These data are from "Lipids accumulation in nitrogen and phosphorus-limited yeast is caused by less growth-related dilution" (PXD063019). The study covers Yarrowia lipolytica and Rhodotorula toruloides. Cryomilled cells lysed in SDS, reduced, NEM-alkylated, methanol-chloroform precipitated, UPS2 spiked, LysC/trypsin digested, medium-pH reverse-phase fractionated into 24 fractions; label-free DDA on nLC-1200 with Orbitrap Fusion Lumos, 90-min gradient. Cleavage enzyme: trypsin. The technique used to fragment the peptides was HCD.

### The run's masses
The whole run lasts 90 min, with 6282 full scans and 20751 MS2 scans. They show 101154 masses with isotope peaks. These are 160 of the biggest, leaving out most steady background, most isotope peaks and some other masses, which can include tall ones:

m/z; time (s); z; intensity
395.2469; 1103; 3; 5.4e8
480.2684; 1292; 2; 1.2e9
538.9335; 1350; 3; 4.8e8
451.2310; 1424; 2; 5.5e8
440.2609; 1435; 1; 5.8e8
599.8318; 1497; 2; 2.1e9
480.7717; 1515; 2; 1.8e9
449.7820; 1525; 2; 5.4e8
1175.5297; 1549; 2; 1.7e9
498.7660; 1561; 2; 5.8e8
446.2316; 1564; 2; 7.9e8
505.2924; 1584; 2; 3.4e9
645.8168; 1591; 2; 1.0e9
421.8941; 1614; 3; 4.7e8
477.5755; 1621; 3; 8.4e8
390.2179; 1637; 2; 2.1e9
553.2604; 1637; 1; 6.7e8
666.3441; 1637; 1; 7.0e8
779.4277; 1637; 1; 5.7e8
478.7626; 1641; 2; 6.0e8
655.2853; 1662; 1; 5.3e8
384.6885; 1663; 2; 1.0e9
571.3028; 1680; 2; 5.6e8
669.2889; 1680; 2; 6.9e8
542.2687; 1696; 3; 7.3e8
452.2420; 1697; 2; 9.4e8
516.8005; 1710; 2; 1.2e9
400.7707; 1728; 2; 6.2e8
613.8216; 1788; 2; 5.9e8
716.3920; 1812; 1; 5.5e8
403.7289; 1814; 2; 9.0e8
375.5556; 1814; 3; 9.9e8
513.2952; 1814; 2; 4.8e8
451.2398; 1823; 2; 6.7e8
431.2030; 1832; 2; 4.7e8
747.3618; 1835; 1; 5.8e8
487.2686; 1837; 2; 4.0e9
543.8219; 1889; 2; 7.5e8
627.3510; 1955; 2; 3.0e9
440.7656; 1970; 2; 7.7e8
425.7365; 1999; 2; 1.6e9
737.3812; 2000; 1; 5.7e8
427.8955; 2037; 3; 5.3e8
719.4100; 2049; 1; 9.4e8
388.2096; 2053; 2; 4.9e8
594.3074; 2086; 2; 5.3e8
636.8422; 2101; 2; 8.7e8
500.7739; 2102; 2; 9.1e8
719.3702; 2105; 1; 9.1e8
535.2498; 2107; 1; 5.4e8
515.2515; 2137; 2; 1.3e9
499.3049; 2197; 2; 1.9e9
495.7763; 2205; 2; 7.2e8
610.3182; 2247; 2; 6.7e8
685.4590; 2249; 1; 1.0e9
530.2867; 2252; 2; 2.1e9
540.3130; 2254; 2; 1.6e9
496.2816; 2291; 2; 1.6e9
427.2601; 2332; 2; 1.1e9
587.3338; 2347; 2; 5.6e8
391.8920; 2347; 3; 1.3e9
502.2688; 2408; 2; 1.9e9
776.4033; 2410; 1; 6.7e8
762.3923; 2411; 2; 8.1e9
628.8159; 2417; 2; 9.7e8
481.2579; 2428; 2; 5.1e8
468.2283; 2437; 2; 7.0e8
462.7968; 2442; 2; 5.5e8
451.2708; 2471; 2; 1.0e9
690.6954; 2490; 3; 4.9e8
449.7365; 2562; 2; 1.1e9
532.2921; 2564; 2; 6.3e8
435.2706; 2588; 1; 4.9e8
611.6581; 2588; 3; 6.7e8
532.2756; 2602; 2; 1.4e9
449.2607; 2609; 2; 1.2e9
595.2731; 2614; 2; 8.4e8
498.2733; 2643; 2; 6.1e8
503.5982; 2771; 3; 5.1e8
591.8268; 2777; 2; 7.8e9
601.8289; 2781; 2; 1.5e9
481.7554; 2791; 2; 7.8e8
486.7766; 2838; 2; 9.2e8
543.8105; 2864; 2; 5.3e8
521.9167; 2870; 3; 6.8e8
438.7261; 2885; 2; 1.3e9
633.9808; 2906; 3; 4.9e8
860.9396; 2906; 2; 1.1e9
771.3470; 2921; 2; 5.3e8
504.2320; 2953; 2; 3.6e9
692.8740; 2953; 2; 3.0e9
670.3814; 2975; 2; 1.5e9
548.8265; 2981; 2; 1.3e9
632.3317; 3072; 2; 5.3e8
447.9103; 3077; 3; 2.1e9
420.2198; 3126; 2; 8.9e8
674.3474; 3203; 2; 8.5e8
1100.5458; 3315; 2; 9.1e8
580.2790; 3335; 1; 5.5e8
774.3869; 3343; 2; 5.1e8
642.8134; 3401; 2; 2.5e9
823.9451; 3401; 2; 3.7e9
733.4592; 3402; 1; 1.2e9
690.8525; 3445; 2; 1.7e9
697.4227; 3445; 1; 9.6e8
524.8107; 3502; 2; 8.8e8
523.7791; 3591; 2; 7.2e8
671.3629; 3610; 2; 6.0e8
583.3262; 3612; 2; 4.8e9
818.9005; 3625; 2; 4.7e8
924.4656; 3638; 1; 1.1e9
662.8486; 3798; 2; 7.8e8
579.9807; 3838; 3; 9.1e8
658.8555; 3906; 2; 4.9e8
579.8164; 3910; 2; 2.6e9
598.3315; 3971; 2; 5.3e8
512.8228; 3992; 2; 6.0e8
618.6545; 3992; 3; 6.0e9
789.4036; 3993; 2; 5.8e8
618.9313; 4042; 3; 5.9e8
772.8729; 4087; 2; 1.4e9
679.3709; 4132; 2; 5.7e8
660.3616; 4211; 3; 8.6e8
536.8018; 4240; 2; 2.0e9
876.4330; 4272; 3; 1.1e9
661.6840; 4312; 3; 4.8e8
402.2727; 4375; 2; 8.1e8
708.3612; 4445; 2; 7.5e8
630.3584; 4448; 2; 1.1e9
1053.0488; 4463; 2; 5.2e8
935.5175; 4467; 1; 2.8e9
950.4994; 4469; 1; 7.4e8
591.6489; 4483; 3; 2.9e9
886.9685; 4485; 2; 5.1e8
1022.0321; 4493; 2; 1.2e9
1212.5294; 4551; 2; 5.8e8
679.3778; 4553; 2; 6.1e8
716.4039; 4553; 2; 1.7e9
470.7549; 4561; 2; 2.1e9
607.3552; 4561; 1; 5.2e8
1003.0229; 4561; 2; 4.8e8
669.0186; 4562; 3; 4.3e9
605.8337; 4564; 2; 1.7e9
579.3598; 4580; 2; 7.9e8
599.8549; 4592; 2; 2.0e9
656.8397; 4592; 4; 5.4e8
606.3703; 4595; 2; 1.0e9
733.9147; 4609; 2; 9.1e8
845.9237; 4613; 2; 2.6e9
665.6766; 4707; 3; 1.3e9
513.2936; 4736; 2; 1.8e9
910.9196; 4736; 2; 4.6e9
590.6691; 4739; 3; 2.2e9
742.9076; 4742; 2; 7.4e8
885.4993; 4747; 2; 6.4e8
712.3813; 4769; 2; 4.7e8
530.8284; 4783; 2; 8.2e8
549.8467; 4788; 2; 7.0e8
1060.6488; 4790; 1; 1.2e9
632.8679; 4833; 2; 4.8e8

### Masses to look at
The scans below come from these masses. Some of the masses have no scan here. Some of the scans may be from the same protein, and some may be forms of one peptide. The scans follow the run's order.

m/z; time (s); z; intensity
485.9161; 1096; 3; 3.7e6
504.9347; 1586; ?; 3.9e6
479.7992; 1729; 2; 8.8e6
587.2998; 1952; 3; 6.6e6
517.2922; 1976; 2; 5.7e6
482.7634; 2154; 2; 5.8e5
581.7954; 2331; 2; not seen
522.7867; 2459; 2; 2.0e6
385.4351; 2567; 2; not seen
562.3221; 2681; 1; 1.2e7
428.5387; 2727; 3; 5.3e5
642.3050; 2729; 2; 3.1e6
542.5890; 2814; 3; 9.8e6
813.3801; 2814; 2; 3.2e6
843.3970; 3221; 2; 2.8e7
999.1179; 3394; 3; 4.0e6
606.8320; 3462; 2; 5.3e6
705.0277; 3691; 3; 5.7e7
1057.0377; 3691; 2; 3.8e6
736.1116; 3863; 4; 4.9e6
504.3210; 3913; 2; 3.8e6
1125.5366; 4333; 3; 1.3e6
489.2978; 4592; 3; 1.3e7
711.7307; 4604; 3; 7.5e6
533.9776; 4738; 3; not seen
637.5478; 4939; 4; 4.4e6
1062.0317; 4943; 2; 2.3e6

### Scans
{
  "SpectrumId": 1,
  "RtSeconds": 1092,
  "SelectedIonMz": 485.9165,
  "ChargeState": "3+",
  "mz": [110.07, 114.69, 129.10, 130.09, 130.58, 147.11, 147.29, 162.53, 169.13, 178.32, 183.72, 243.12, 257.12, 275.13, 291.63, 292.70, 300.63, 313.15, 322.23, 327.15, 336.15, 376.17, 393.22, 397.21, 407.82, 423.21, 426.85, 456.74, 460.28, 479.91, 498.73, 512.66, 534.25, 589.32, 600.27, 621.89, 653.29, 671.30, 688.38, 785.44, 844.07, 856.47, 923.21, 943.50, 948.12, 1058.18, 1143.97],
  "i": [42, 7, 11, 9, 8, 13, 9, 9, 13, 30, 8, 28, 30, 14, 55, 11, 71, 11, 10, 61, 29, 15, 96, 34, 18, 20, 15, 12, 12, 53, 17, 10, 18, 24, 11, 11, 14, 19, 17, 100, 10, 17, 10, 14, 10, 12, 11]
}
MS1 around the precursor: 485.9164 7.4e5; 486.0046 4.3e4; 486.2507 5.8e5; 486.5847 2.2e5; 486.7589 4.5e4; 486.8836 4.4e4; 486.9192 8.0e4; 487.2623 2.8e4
Assignments: y1 +K at 147.11 | y4 +AIE at 460.28 | y5 +E at 589.32 | y6 +V at 688.38 | y7 +P at 785.44 | y7++ at 393.22 | y8 +A at 856.47 | y9 +S at 943.50 | b2 +HH at 275.13 | b3 +T at 376.17 | b4++ +H at 257.12 | b5++ +S at 300.63 | b6 +A at 671.30 | b6++ at 336.15 | b9++ +PVE at 498.73 | b10++ +A at 534.25 | y1-H2O at 129.10 | y1-NH3 at 130.09 | b5-H2O++ at 291.63 | b6-H2O at 653.29 | b6-H2O++ at 327.15 | p-H2O+++ at 479.91 | APVE internal at 397.21 | H immonium at 110.07
Possible sequences:
1) HHTHSAPVEAIEK	very strong
Source protein: Mitochondrial fission process protein 1 (FGENESH: predicted gene_8.434, A0A0K3CIC9)

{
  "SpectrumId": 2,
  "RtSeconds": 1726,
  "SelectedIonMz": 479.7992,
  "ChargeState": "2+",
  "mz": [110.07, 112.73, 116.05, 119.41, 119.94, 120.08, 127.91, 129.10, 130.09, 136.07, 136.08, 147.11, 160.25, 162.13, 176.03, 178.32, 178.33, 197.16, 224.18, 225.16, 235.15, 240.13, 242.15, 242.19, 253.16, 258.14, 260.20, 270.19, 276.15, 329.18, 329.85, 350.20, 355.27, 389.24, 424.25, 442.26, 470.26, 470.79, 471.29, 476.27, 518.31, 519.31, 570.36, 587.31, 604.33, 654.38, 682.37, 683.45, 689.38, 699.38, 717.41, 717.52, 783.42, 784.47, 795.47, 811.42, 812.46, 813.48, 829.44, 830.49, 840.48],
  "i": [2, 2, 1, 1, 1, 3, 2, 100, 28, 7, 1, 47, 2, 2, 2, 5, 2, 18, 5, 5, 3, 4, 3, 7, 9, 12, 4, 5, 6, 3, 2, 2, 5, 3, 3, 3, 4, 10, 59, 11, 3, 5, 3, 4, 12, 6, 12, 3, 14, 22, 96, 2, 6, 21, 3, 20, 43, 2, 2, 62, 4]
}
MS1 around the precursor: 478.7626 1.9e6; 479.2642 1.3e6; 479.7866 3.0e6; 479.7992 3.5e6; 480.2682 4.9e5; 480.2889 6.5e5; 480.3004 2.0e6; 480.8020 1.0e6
Assignments: y1 +K at 147.11 | y2 +E at 276.15 | y3 +L at 389.24 | y4 +S at 476.27 | y5 +Q at 604.33 | y6 +L at 717.41 | y7 +I at 830.49 | b2 +KI at 242.19 | b3 +L at 355.27 | b5 +QS at 570.36 | y1-H2O at 129.10 | y1-NH3 at 130.09 | y2-H2O at 258.14 | y5-NH3 at 587.31 | y7-NH3 at 813.48 | b2-H2O at 224.18 | b2-NH3 at 225.16 | p-NH3++ at 471.29 | LQ internal at 242.15 | LQS internal at 329.18
Possible sequences:
1) KILQSLEK	very strong
Source protein: BY PROTMAP: gi|472581449|gb|EMS19183.1| 40S ribosomal protein s19 [Rhodosporidium toruloides NP11] gi|647397100|emb|CDR39868.1| RHTO0S04e11188g1_1 [Rhodosporidium toruloides] (FGENESH: predicted gene_8.452, A0A0K3CNI1)

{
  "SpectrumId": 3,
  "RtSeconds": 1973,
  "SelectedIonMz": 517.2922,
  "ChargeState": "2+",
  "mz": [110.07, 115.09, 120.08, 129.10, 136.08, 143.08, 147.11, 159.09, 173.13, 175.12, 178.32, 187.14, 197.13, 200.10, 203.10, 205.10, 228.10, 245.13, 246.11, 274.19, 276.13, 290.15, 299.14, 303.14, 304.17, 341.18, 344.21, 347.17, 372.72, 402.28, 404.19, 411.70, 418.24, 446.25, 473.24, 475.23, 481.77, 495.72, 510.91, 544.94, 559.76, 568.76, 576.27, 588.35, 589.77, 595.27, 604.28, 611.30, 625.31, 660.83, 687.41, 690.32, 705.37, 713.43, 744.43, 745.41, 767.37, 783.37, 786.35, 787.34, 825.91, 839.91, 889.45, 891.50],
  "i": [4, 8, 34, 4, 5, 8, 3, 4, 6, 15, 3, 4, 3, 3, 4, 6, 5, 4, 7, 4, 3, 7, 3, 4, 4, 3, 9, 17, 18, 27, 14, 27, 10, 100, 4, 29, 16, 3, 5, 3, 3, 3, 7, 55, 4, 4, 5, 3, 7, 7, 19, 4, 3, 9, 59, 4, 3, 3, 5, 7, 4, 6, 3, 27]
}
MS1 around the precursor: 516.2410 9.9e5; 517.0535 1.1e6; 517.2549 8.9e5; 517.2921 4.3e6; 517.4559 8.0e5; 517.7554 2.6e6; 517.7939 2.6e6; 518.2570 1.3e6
Assignments: y1 +K at 147.11 | y3 +VR at 402.28 | y5 +AD at 588.35 | y6 +V at 687.41 | y6++ at 344.21 | y7 +G at 744.43 | y7++ at 372.72 | y8 +F at 891.50 | y8++ at 446.25 | y9++ +A at 481.77 | b2 +AA at 143.08 | b3 +F at 290.15 | b4 +G at 347.17 | y1-H2O at 129.10 | a2 at 115.09 | FG internal at 205.10 | AFG internal at 276.13 | FGV internal at 304.17 | F immonium at 120.08
Possible sequences:
1) AAFGVADVRK	very strong
Source protein: Stomatin family protein (Rt10032_c07g3132, A0A511KGS8)

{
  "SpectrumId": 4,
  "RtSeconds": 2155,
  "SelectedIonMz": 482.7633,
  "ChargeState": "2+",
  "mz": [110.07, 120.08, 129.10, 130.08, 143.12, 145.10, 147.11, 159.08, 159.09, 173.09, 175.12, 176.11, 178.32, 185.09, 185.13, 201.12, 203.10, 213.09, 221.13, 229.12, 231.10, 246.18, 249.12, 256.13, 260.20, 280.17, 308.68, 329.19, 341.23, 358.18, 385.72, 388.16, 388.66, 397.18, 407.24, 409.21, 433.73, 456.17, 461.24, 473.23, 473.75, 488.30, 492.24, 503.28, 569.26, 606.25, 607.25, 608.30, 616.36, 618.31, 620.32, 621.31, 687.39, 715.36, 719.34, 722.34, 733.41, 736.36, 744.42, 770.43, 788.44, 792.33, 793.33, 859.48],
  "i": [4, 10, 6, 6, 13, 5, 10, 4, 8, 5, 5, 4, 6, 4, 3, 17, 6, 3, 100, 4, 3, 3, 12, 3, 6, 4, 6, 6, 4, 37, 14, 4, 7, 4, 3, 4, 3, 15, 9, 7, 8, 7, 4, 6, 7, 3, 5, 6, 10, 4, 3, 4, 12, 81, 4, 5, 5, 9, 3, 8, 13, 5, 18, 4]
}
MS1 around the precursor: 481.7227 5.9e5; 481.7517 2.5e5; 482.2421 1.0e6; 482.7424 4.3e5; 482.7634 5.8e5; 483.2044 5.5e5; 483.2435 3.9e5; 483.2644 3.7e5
Assignments: b3 +RAI at 341.23 | b4 +F at 488.30 | b5 +Q at 616.36 | b5++ at 308.68 | b6 +A at 687.39 | b7 +T at 788.44 | b8 +A at 859.48 | y2-H2O at 159.08 | b7-H2O at 770.43 | b7-H2O++ at 385.72 | F immonium at 120.08
Possible sequences:
1) RAIFQATAS	strong
Source protein: Mitochondrial fission process protein 1 (FGENESH: predicted gene_8.434, A0A0K3CIC9)

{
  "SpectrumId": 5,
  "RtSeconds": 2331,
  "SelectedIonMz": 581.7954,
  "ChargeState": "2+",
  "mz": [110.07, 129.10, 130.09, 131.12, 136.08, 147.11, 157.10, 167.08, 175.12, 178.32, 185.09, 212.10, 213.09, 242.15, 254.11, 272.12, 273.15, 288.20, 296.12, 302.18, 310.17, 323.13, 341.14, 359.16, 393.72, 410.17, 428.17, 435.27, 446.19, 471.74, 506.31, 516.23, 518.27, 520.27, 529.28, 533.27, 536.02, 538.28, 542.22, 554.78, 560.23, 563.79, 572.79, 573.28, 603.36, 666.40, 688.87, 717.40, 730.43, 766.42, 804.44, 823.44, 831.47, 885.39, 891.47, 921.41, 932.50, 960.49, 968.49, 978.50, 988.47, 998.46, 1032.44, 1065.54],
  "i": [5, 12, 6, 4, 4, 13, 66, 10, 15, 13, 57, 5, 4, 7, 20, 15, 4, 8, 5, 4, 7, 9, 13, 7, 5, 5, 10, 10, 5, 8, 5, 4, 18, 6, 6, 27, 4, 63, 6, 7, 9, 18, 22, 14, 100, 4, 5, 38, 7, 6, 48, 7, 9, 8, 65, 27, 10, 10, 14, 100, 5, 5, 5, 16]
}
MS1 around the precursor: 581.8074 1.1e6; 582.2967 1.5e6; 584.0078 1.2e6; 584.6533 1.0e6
Assignments: y1 +R at 175.12 | y2 +L at 288.20 | y3 +F at 435.27 | y4 +A at 506.31 | y5 +P at 603.36 | y5++ at 302.18 | y6 +N at 717.40 | y7 +S at 804.44 | y8 +S at 891.47 | y9 +S at 978.50 | y10++ +P at 538.28 | b2 +SP at 185.09 | b3 +S at 272.12 | b4 +S at 359.16 | b5 +S at 446.19 | b6 +N at 560.23 | b10 at 988.47 | y7-H2O++ at 393.72 | y9-H2O at 960.49 | b2-H2O at 167.08 | b3-H2O at 254.11 | b4-H2O at 341.14 | b5-H2O at 428.17 | b6-H2O at 542.22 | a2 at 157.10 | p-H2O++ at 572.79 | p-NH3++ at 573.28 | NP internal at 212.10
Possible sequences:
1) SPSSSNPAFLR	very strong
Source protein: Uncharacterized protein (FGENESH: predicted gene_12.69, A0A0K3CM61)

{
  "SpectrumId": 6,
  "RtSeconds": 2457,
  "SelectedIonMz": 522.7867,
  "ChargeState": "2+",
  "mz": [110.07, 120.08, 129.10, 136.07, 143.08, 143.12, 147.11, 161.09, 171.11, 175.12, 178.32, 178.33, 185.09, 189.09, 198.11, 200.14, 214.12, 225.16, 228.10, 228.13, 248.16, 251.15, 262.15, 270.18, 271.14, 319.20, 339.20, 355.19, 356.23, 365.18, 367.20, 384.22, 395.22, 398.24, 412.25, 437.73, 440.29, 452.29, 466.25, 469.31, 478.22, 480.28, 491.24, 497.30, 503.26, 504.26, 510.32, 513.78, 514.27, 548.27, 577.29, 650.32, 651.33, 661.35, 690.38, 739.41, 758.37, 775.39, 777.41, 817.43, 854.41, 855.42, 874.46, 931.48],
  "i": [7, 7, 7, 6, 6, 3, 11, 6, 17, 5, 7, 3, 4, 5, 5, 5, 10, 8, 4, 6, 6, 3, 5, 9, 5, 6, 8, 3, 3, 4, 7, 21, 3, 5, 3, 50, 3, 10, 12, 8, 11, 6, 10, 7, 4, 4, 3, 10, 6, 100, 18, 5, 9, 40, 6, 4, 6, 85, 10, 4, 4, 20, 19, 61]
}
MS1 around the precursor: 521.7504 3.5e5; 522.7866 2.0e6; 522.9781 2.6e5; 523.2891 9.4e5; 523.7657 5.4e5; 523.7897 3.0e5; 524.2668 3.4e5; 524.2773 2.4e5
Assignments: y1 +K at 147.11 | y2 +T at 248.16 | y3 +A at 319.20 | y5 +GD at 491.24 | y6 +G at 548.27 | y7 +I at 661.35 | y8 +N at 775.39 | y9 +V at 874.46 | y9++ at 437.73 | y10 +G at 931.48 | y10++ at 466.25 | b2 +LG at 171.11 | b3 +V at 270.18 | b4 +N at 384.22 | b5 +I at 497.30 | y1-H2O at 129.10 | y8-NH3 at 758.37 | b4-NH3 at 367.20 | b5-NH3 at 480.28 | a2 at 143.12 | a4 at 356.23 | a5 at 469.31 | p-H2O++ at 513.78 | p-NH3++ at 514.27 | NI-CO internal at 200.14 | VN internal at 214.12 | NI internal at 228.13 | GVN internal at 271.14
Possible sequences:
1) LGVNIGGDATK	very strong
Source protein: BY PROTMAP: gi|472586359|gb|EMS23887.1| 3'-5' exonuclease [Rhodosporidium toruloides NP11] gi|647397553|emb|CDR40663.1| RHTO0S05e05996g1_1 [Rhodosporidium toruloides] (FGENESH: predicted gene_12.103, A0A0K3CN08)

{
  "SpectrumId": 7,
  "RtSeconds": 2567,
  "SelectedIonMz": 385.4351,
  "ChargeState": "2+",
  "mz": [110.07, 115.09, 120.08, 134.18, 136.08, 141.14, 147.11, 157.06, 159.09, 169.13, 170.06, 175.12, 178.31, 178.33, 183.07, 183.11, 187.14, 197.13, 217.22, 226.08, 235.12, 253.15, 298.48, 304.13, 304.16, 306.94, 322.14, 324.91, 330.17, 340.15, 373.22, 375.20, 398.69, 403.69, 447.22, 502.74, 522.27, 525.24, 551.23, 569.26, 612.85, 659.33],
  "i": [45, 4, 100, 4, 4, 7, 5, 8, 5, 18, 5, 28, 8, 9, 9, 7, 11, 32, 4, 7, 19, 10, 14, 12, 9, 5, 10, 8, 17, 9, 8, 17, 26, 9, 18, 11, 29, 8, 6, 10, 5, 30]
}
Assignments: no assignments
Possible sequences: no confident match

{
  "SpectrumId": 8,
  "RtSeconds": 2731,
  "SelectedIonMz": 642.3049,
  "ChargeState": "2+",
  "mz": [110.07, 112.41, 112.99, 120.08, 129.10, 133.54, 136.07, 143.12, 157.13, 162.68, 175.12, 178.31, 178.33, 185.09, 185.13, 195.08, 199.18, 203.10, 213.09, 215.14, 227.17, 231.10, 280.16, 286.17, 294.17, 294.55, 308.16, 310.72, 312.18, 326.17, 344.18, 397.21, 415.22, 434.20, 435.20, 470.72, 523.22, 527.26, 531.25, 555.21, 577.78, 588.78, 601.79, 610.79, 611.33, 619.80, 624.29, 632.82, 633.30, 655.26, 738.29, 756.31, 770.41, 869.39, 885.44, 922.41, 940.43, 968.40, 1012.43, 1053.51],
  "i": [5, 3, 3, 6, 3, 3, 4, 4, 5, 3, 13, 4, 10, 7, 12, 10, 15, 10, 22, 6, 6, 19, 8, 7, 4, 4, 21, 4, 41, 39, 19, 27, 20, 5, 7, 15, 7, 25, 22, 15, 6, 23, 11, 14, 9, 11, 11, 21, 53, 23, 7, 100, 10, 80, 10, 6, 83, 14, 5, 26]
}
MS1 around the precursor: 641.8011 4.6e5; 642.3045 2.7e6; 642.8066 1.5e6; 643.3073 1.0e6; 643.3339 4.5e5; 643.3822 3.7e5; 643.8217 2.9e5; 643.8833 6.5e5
Assignments: y1 +R at 175.12 | y2 +H at 312.18 | y4 +C[Nethylmaleimide]D at 655.26 | y5 +T at 756.31 | y6 +L at 869.39 | y6++ at 435.20 | y7 +A at 940.43 | y7++ at 470.72 | y8 +L at 1053.51 | y8++ at 527.26 | y9++ +T at 577.78 | b2 +ET at 231.10 | b3 +L at 344.18 | b4 +A at 415.22 | y2-H2O at 294.17 | y5-H2O at 738.29 | y7-H2O at 922.41 | b2-H2O at 213.09 | b3-H2O at 326.17 | b4-H2O at 397.21 | a2 at 203.10 | p-H2O++ at 633.30 | LA-CO internal at 157.13 | LA internal at 185.13 | TL internal at 215.14 | TLA internal at 286.17 | H immonium at 110.07
Possible sequences:
1) ETLALTC[Nethylmaleimide]DHR	very strong
Source protein: RBR-type E3 ubiquitin transferase (FGENESH: predicted gene_9.93, A0A0K3CNY1)

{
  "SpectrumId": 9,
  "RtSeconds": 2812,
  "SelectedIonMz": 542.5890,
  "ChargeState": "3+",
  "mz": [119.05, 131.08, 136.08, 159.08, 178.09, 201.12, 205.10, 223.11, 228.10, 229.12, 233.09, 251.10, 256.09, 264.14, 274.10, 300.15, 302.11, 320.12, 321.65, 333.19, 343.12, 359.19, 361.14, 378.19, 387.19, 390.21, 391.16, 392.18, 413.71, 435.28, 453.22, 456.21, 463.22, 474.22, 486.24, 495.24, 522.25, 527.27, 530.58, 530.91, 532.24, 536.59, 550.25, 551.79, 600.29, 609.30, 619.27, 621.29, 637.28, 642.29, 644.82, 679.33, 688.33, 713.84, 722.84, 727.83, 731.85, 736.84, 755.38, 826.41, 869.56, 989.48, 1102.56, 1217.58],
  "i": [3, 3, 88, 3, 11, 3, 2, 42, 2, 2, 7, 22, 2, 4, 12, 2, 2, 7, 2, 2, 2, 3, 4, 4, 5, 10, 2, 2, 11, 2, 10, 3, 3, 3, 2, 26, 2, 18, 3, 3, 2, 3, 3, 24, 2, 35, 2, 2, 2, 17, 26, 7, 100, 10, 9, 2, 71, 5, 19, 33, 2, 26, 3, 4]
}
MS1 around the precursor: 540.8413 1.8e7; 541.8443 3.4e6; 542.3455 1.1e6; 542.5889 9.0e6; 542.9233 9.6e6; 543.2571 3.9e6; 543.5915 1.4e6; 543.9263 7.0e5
Assignments: y3 +TGR at 333.19 | y4 +G at 390.21 | y5 +H at 527.27 | y5++ at 264.14 | y6 +D at 642.29 | y6++ at 321.65 | y7 +L at 755.38 | y7++ at 378.19 | y8 +A at 826.41 | y8++ at 413.71 | y9 +Y at 989.48 | y9++ at 495.24 | y10 +L at 1102.56 | y10++ at 551.79 | y11 +D at 1217.58 | y11++ at 609.30 | y12++ +A at 644.82 | y13++ +S at 688.33 | y14++ +S at 731.85 | b2 +YS at 251.10 | b6 at 637.28 | y9-H2O++ at 486.24 | y11-H2O++ at 600.29 | y13-H2O++ at 679.33 | y14-H2O++ at 722.84 | b2-H2O at 233.09 | b3-H2O at 320.12 | b4-H2O at 391.16 | b6-H2O at 619.27 | a2 at 223.11 | p-H2O+++ at 536.59 | SA-CO internal at 131.08 | SA internal at 159.08 | DL-CO internal at 201.12 | DL internal at 229.12 | SAD-H2O internal at 256.09 | SAD internal at 274.10 | ADL internal at 300.15 | SSAD internal at 361.14 | SADL internal at 387.19 | DLY internal at 392.18 | ADLY internal at 463.22 | Y immonium at 136.08
Possible sequences:
1) YSSADLYALDHGTGR	very strong
Source protein: Uncharacterized protein (FGENESH: predicted gene_12.69, A0A0K3CM61)

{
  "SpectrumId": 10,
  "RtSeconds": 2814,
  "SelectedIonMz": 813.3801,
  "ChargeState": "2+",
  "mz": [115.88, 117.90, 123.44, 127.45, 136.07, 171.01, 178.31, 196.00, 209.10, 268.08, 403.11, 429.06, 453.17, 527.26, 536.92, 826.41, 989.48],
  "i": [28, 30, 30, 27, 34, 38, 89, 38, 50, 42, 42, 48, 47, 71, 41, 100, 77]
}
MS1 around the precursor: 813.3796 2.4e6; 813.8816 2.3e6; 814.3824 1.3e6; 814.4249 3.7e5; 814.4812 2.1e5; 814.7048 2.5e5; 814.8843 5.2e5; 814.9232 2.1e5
The same neutral mass as scan 9, in a different charge state and at about the same time. Shared peaks include that scan's y5, y8 and y9.
Assignments: y5 at 527.26 | y8 +ALD at 826.41 | y9 +Y at 989.48 | Y immonium at 136.07
Possible sequences:
1) YSSADLYALDHGTGR	weak
Source protein: Uncharacterized protein (FGENESH: predicted gene_12.69, A0A0K3CM61), if the peptide is right

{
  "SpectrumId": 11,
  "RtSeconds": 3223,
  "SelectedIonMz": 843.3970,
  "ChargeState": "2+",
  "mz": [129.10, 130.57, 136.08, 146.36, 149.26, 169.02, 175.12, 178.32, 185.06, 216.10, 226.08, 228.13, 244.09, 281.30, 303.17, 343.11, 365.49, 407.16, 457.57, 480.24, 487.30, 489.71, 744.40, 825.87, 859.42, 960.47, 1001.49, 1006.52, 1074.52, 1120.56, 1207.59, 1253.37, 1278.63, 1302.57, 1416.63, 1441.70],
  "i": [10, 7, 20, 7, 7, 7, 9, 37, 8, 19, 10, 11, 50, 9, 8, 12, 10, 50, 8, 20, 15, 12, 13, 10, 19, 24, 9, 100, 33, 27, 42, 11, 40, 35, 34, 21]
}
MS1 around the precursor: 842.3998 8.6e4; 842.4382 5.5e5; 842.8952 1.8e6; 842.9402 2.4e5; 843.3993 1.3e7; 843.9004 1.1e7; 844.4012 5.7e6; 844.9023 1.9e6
Assignments: y1 +R at 175.12 | y2 +Q at 303.17 | y4 +AL at 487.30 | y6 +EQ at 744.40 | y7 +D at 859.42 | y8 +T at 960.47 | y9 +N at 1074.52 | y10 +C[Nethylmaleimide] at 1302.57 | y11 +N at 1416.63 | a2 at 129.10
Possible sequences:
1) GVLNC[Nethylmaleimide]NTDEQALQR	very strong
Source protein: 6,7-dimethyl-8-ribityllumazine synthase (RHTO0S_01e17986g, A0A061AFA4)

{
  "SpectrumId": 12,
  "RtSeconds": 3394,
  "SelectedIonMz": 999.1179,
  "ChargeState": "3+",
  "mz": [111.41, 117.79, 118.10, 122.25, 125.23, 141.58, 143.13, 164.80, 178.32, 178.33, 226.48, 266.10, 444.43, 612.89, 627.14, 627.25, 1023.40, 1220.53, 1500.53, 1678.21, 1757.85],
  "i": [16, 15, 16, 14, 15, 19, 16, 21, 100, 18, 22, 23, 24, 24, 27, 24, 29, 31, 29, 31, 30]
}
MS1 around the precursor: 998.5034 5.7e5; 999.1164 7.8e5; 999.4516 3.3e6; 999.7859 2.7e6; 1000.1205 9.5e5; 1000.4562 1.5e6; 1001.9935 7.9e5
Assignments: no assignments
Possible sequences: none found

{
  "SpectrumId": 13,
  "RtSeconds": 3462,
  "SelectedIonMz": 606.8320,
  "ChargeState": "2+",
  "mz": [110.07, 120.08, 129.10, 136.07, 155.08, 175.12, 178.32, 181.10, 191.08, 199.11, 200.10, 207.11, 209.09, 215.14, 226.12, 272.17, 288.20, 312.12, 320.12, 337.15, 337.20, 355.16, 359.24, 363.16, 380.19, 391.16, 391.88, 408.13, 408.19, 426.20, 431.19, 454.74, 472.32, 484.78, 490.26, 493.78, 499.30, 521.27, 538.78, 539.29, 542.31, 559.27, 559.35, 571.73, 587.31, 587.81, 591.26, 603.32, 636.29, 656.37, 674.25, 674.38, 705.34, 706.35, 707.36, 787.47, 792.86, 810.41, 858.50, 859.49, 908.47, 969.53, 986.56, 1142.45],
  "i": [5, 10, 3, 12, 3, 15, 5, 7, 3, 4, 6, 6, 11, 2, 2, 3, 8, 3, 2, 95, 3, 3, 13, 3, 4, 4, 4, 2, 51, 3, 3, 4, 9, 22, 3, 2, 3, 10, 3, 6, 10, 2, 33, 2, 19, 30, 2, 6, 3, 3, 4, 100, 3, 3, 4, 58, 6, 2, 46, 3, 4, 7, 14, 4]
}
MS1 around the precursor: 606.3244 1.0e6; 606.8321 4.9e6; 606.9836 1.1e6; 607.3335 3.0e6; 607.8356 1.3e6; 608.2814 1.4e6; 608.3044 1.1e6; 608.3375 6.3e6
Assignments: y1 +R at 175.12 | y2 +I at 288.20 | y3 +A at 359.24 | y4 +L at 472.32 | y5 +S at 559.35 | y6 +D at 674.38 | y7 +L at 787.47 | y8 +A at 858.50 | y9 +Q at 986.56 | y9++ at 493.78 | y10++ +P at 542.31 | b3 +EPQ at 355.16 | b4 +A at 426.20 | b5 +L at 539.29 | y6-H2O at 656.37 | y9-NH3 at 969.53 | y9-H2O++ at 484.78 | b2-H2O at 209.09 | b3-H2O at 337.15 | b4-H2O at 408.19 | b5-H2O at 521.27 | b6-H2O at 636.29 | a2 at 199.11 | QA internal at 200.10 | PQ internal at 226.12
Possible sequences:
1) EPQALDSLAIR	very strong
Source protein: RBR-type E3 ubiquitin transferase (FGENESH: predicted gene_9.93, A0A0K3CNY1)

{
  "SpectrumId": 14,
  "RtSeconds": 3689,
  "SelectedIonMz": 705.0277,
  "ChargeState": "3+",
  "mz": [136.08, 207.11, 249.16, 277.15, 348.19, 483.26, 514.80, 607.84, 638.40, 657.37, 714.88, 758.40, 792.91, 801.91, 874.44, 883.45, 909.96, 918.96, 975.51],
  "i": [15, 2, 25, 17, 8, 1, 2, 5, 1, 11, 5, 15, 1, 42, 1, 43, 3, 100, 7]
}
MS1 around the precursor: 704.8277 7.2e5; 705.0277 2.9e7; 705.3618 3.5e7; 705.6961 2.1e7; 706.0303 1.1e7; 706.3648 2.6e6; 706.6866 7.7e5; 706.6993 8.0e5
Assignments: y6 at 638.40 | y9++ +SFR at 514.80 | y11++ +GE at 607.84 | y12++ +V at 657.37 | y13++ +D at 714.88 | y14++ +S at 758.40 | y15++ +S at 801.91 | y16++ +Y at 883.45 | y17++ +A at 918.96 | y18++ +L at 975.51 | b2 +YL at 277.15 | b3 +A at 348.19 | y15-H2O++ at 792.91 | y16-H2O++ at 874.44 | y17-H2O++ at 909.96 | a2 at 249.16 | Y immonium at 136.08
Possible sequences:
1) YLAYSSDVGESFRPVVAPR	very strong
Source protein: Mitochondrial fission process protein 1 (FGENESH: predicted gene_8.434, A0A0K3CIC9)

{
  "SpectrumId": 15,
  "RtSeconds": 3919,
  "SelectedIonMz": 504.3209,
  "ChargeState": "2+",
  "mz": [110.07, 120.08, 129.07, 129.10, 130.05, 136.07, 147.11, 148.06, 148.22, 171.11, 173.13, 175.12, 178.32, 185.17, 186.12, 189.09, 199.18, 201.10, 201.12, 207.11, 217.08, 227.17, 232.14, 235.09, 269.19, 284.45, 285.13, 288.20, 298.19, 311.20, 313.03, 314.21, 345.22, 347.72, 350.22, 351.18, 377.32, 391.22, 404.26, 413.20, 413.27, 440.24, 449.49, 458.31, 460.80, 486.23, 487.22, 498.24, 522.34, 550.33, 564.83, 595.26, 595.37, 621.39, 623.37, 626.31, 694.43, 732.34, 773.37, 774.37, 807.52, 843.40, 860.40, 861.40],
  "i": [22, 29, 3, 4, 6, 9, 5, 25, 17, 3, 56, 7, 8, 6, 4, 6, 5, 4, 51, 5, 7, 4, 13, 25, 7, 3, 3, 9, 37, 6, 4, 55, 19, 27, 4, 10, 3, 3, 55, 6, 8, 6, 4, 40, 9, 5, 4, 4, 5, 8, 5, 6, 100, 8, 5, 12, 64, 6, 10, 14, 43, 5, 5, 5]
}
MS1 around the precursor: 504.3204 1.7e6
Assignments: no assignments
Possible sequences: no confident match

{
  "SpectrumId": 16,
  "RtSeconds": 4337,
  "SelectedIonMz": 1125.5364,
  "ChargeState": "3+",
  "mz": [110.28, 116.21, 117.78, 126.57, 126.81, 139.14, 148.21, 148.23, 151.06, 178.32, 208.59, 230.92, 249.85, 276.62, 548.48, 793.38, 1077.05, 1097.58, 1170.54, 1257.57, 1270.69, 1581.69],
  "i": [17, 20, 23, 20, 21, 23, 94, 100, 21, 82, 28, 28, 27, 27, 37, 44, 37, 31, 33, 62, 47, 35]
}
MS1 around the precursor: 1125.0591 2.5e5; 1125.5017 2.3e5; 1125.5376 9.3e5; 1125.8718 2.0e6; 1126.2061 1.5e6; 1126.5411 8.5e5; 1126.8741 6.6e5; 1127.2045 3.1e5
Assignments: no assignments
Possible sequences: no peptide assigned

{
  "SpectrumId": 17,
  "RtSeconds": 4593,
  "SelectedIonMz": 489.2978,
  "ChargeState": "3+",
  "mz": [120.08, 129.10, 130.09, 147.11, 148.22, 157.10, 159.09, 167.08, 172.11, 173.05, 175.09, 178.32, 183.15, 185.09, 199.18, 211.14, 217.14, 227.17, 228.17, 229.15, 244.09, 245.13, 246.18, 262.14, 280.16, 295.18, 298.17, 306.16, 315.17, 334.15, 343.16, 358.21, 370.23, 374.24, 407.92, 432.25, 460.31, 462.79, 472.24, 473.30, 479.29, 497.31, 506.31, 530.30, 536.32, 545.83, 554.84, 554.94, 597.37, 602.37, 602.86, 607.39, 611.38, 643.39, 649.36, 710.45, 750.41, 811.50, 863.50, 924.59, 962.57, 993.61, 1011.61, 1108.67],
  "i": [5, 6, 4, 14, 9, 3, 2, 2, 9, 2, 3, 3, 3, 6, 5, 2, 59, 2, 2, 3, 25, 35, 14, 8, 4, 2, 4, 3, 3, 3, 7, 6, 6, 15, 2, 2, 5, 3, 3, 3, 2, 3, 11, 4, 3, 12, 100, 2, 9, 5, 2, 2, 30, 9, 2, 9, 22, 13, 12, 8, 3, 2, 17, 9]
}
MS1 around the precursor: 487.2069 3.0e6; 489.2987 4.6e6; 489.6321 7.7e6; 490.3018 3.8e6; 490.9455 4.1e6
Assignments: y1 +K at 147.11 | y2 +V at 246.18 | y4 +TI at 460.31 | y5 +H at 597.37 | y6 +I at 710.45 | y7 +T at 811.50 | y8 +L at 924.59 | y8++ at 462.79 | y9 +S at 1011.61 | y9++ at 506.31 | y10 +P at 1108.67 | y10++ at 554.84 | y10+++ at 370.23 | y11++ +L at 611.38 | y11+++ at 407.92 | b2 +ML at 245.13 | b3 +L at 358.21 | y1-H2O at 129.10 | y1-NH3 at 130.09 | y2-H2O at 228.17 | y2-NH3 at 229.15 | y9-H2O at 993.61 | y9-H2O++ at 497.31 | y10-H2O++ at 545.83 | y11-H2O++ at 602.37 | y11-NH3++ at 602.86 | a2 at 217.14 | PS-CO internal at 157.10 | PS-H2O internal at 167.08 | LP-CO internal at 183.15 | PS internal at 185.09 | LL-CO internal at 199.18 | LP internal at 211.14 | LL internal at 227.17 | LPS-H2O internal at 280.16 | LPS internal at 298.17 | PSLTIH internal at 649.36
Possible sequences:
1) MLLPSLTIHTIVK	very strong
Source protein: Mitochondrial fission process protein 1 (FGENESH: predicted gene_8.434, A0A0K3CIC9)

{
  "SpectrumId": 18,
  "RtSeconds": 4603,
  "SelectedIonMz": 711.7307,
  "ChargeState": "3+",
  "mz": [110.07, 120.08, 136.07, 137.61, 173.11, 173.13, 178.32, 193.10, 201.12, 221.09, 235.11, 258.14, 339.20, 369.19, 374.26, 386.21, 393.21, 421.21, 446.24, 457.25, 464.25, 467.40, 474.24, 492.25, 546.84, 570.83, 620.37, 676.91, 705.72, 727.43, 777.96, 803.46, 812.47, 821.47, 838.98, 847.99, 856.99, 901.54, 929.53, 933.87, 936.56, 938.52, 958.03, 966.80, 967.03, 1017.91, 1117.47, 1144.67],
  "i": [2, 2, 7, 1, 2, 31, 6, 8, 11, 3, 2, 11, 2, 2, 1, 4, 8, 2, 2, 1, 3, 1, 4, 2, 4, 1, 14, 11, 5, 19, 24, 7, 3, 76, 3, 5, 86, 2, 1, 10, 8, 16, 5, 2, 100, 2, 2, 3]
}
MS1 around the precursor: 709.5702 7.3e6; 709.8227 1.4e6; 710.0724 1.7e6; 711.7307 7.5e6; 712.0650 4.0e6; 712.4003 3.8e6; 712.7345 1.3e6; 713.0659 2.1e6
Assignments: y4 at 386.21 | y5 +A at 457.25 | y10 at 936.56 | y11++ +R at 546.84 | y12++ +F at 620.37 | y13++ +I at 676.91 | y14++ +T at 727.43 | y15++ +T at 777.96 | y16++ +S at 821.47 | y17++ +A at 856.99 | y18++ +Y at 938.52 | y19++ +G at 967.03 | b2 +SL at 201.12 | b3 +G at 258.14 | b4 +Y at 421.21 | b5 +A at 492.25 | b16++ at 838.98 | y4-NH3 at 369.19 | y16-H2O++ at 812.47 | y17-H2O++ at 847.99 | y19-H2O++ at 958.03 | a2 at 173.13 | a4 at 393.21 | a5 at 464.25 | p-H2O+++ at 705.72 | GY-CO internal at 193.10 | GY internal at 221.09 | YA internal at 235.11 | F immonium at 120.08 | Y immonium at 136.07
Possible sequences:
1) SLGYASTTIFRPGLLVAPGGR	very strong
Source protein: NAD(P)-binding domain-containing protein (FGENESH: predicted gene_3.93, A0A0K3CF23)

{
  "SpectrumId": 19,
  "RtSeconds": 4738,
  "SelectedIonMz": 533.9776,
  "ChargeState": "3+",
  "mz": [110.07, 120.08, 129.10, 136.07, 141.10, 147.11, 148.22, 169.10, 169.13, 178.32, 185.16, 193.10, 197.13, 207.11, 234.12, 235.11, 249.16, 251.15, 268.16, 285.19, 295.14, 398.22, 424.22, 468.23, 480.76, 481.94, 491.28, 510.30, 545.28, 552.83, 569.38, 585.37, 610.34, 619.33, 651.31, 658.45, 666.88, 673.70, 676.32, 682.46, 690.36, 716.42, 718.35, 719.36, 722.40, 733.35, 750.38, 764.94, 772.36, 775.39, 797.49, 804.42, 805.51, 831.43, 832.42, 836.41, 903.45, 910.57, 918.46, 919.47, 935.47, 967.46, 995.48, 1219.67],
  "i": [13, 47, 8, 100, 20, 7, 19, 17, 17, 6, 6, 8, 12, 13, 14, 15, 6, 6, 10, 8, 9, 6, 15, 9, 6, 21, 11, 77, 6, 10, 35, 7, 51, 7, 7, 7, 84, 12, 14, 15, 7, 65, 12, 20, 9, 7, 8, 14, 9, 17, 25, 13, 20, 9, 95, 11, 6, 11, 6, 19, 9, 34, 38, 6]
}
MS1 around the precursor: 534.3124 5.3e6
Assignments: y5 at 569.38 | y5++ at 285.19 | y6 +L at 682.46 | y7 +D at 797.49 | y8 +I at 910.57 | y10++ +GH at 552.83 | y11 +D at 1219.67 | y11++ at 610.34 | y12++ +I at 666.88 | y13++ +V at 716.42 | y14++ +P at 764.94 | y14+++ at 510.30 | b2 +AP at 169.10 | b3 +V at 268.16 | b7 at 690.36 | b9 +ID at 918.46 | a2 at 141.10 | H immonium at 110.07
Possible sequences:
1) APVIDGHIDLPILAR	very strong
Source protein: Dipeptidase (FGENESH: predicted gene_2.319, A0A0K3C6L1)

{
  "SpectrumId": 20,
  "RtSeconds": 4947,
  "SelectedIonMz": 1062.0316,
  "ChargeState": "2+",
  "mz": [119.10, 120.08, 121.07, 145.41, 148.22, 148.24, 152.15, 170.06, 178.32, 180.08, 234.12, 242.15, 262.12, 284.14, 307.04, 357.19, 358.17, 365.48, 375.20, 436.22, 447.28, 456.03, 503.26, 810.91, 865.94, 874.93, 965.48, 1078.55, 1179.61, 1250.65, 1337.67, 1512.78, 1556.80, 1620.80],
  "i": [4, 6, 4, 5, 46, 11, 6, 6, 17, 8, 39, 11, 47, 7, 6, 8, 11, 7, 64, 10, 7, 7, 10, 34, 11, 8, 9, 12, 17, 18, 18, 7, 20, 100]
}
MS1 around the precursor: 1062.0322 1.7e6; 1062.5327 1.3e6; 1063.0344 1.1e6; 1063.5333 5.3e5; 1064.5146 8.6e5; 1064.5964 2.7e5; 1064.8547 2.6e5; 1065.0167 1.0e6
Assignments: y4 at 436.22 | y10 at 1078.55 | y11 +T at 1179.61 | y12 +A at 1250.65 | y13 +S at 1337.67 | y15 +PW at 1620.80 | y15++ at 810.91 | y16++ +Q at 874.93 | b2 +NF at 262.12 | b3 +L at 375.20 | b4 +Q at 503.26 | y15-CH4SO at 1556.80 | y16-H2O++ at 865.94 | b3-H2O at 357.19 | b3-NH3 at 358.17 | a2 at 234.12 | LQ internal at 242.15 | PW internal at 284.14 | F immonium at 120.08
Possible sequences:
1) NFLQPWSATLNSSIQAAM[Oxidation]K	very strong
Source protein: Cytoplasmic protein (AAT19DRAFT_16726, A0A2T0A457)

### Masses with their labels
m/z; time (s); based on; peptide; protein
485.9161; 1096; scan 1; HHTHSAPVEAIEK; Mitochondrial fission process protein 1 (A0A0K3CIC9)
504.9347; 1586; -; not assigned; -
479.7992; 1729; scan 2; KILQSLEK; BY PROTMAP: gi|472581449|gb|EMS19183.1| 40S ribosomal protein s19 [Rhodosporidium toruloides NP11] gi|647397100|emb|CDR39868.1| RHTO0S04e11188g1_1 [Rhodosporidium toruloides] (A0A0K3CNI1)
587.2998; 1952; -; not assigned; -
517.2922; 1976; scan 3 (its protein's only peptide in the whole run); AAFGVADVRK; Stomatin family protein (A0A511KGS8) (rests on one peptide)
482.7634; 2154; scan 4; RAIFQATAS; Mitochondrial fission process protein 1 (A0A0K3CIC9)
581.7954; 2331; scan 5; SPSSSNPAFLR; Uncharacterized protein (A0A0K3CM61)
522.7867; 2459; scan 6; LGVNIGGDATK; BY PROTMAP: gi|472586359|gb|EMS23887.1| 3'-5' exonuclease [Rhodosporidium toruloides NP11] gi|647397553|emb|CDR40663.1| RHTO0S05e05996g1_1 [Rhodosporidium toruloides] (A0A0K3CN08)
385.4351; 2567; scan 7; not assigned; -
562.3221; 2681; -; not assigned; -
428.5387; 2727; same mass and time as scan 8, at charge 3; ETLALTC[Nethylmaleimide]DHR; RBR-type E3 ubiquitin transferase (A0A0K3CNY1)
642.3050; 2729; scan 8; ETLALTC[Nethylmaleimide]DHR; RBR-type E3 ubiquitin transferase (A0A0K3CNY1)
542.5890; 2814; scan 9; YSSADLYALDHGTGR; Uncharacterized protein (A0A0K3CM61)
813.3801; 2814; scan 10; YSSADLYALDHGTGR (uncertain); Uncharacterized protein (A0A0K3CM61), if the peptide is right
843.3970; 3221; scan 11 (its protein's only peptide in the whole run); GVLNC[Nethylmaleimide]NTDEQALQR; 6,7-dimethyl-8-ribityllumazine synthase (A0A061AFA4) (rests on one peptide)
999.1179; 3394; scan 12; not assigned; -
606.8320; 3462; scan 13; EPQALDSLAIR; RBR-type E3 ubiquitin transferase (A0A0K3CNY1)
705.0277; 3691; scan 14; YLAYSSDVGESFRPVVAPR; Mitochondrial fission process protein 1 (A0A0K3CIC9)
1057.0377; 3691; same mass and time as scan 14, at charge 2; YLAYSSDVGESFRPVVAPR; Mitochondrial fission process protein 1 (A0A0K3CIC9)
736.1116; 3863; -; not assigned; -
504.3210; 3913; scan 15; not assigned; -
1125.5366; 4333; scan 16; not assigned; -
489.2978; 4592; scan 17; MLLPSLTIHTIVK; Mitochondrial fission process protein 1 (A0A0K3CIC9)
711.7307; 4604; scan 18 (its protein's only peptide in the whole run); SLGYASTTIFRPGLLVAPGGR; NAD(P)-binding domain-containing protein (A0A0K3CF23) (rests on one peptide)
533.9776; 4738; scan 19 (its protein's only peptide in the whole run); APVIDGHIDLPILAR; Dipeptidase (A0A0K3C6L1) (rests on one peptide)
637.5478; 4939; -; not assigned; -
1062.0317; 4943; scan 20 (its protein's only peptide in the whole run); NFLQPWSATLNSSIQAAM[Oxidation]K; Cytoplasmic protein (A0A2T0A457) (rests on one peptide)

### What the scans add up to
- Scans 1, 4, 14 and 17: 4 peptides of Mitochondrial fission process protein 1 (FGENESH: predicted gene_8.434, A0A0K3CIC9). These scans cover residues 53-71, 118-139 and 211-223 of its 225 residues.
- Scans 5 and 9: 2 peptides of Uncharacterized protein (FGENESH: predicted gene_12.69, A0A0K3CM61). These scans cover residues 40-50 and 58-72 of its 406 residues. Scan 10 may belong here too.
- Scans 8 and 13: 2 peptides of RBR-type E3 ubiquitin transferase (FGENESH: predicted gene_9.93, A0A0K3CNY1). These scans cover residues 175-185 and 516-525 of its 885 residues.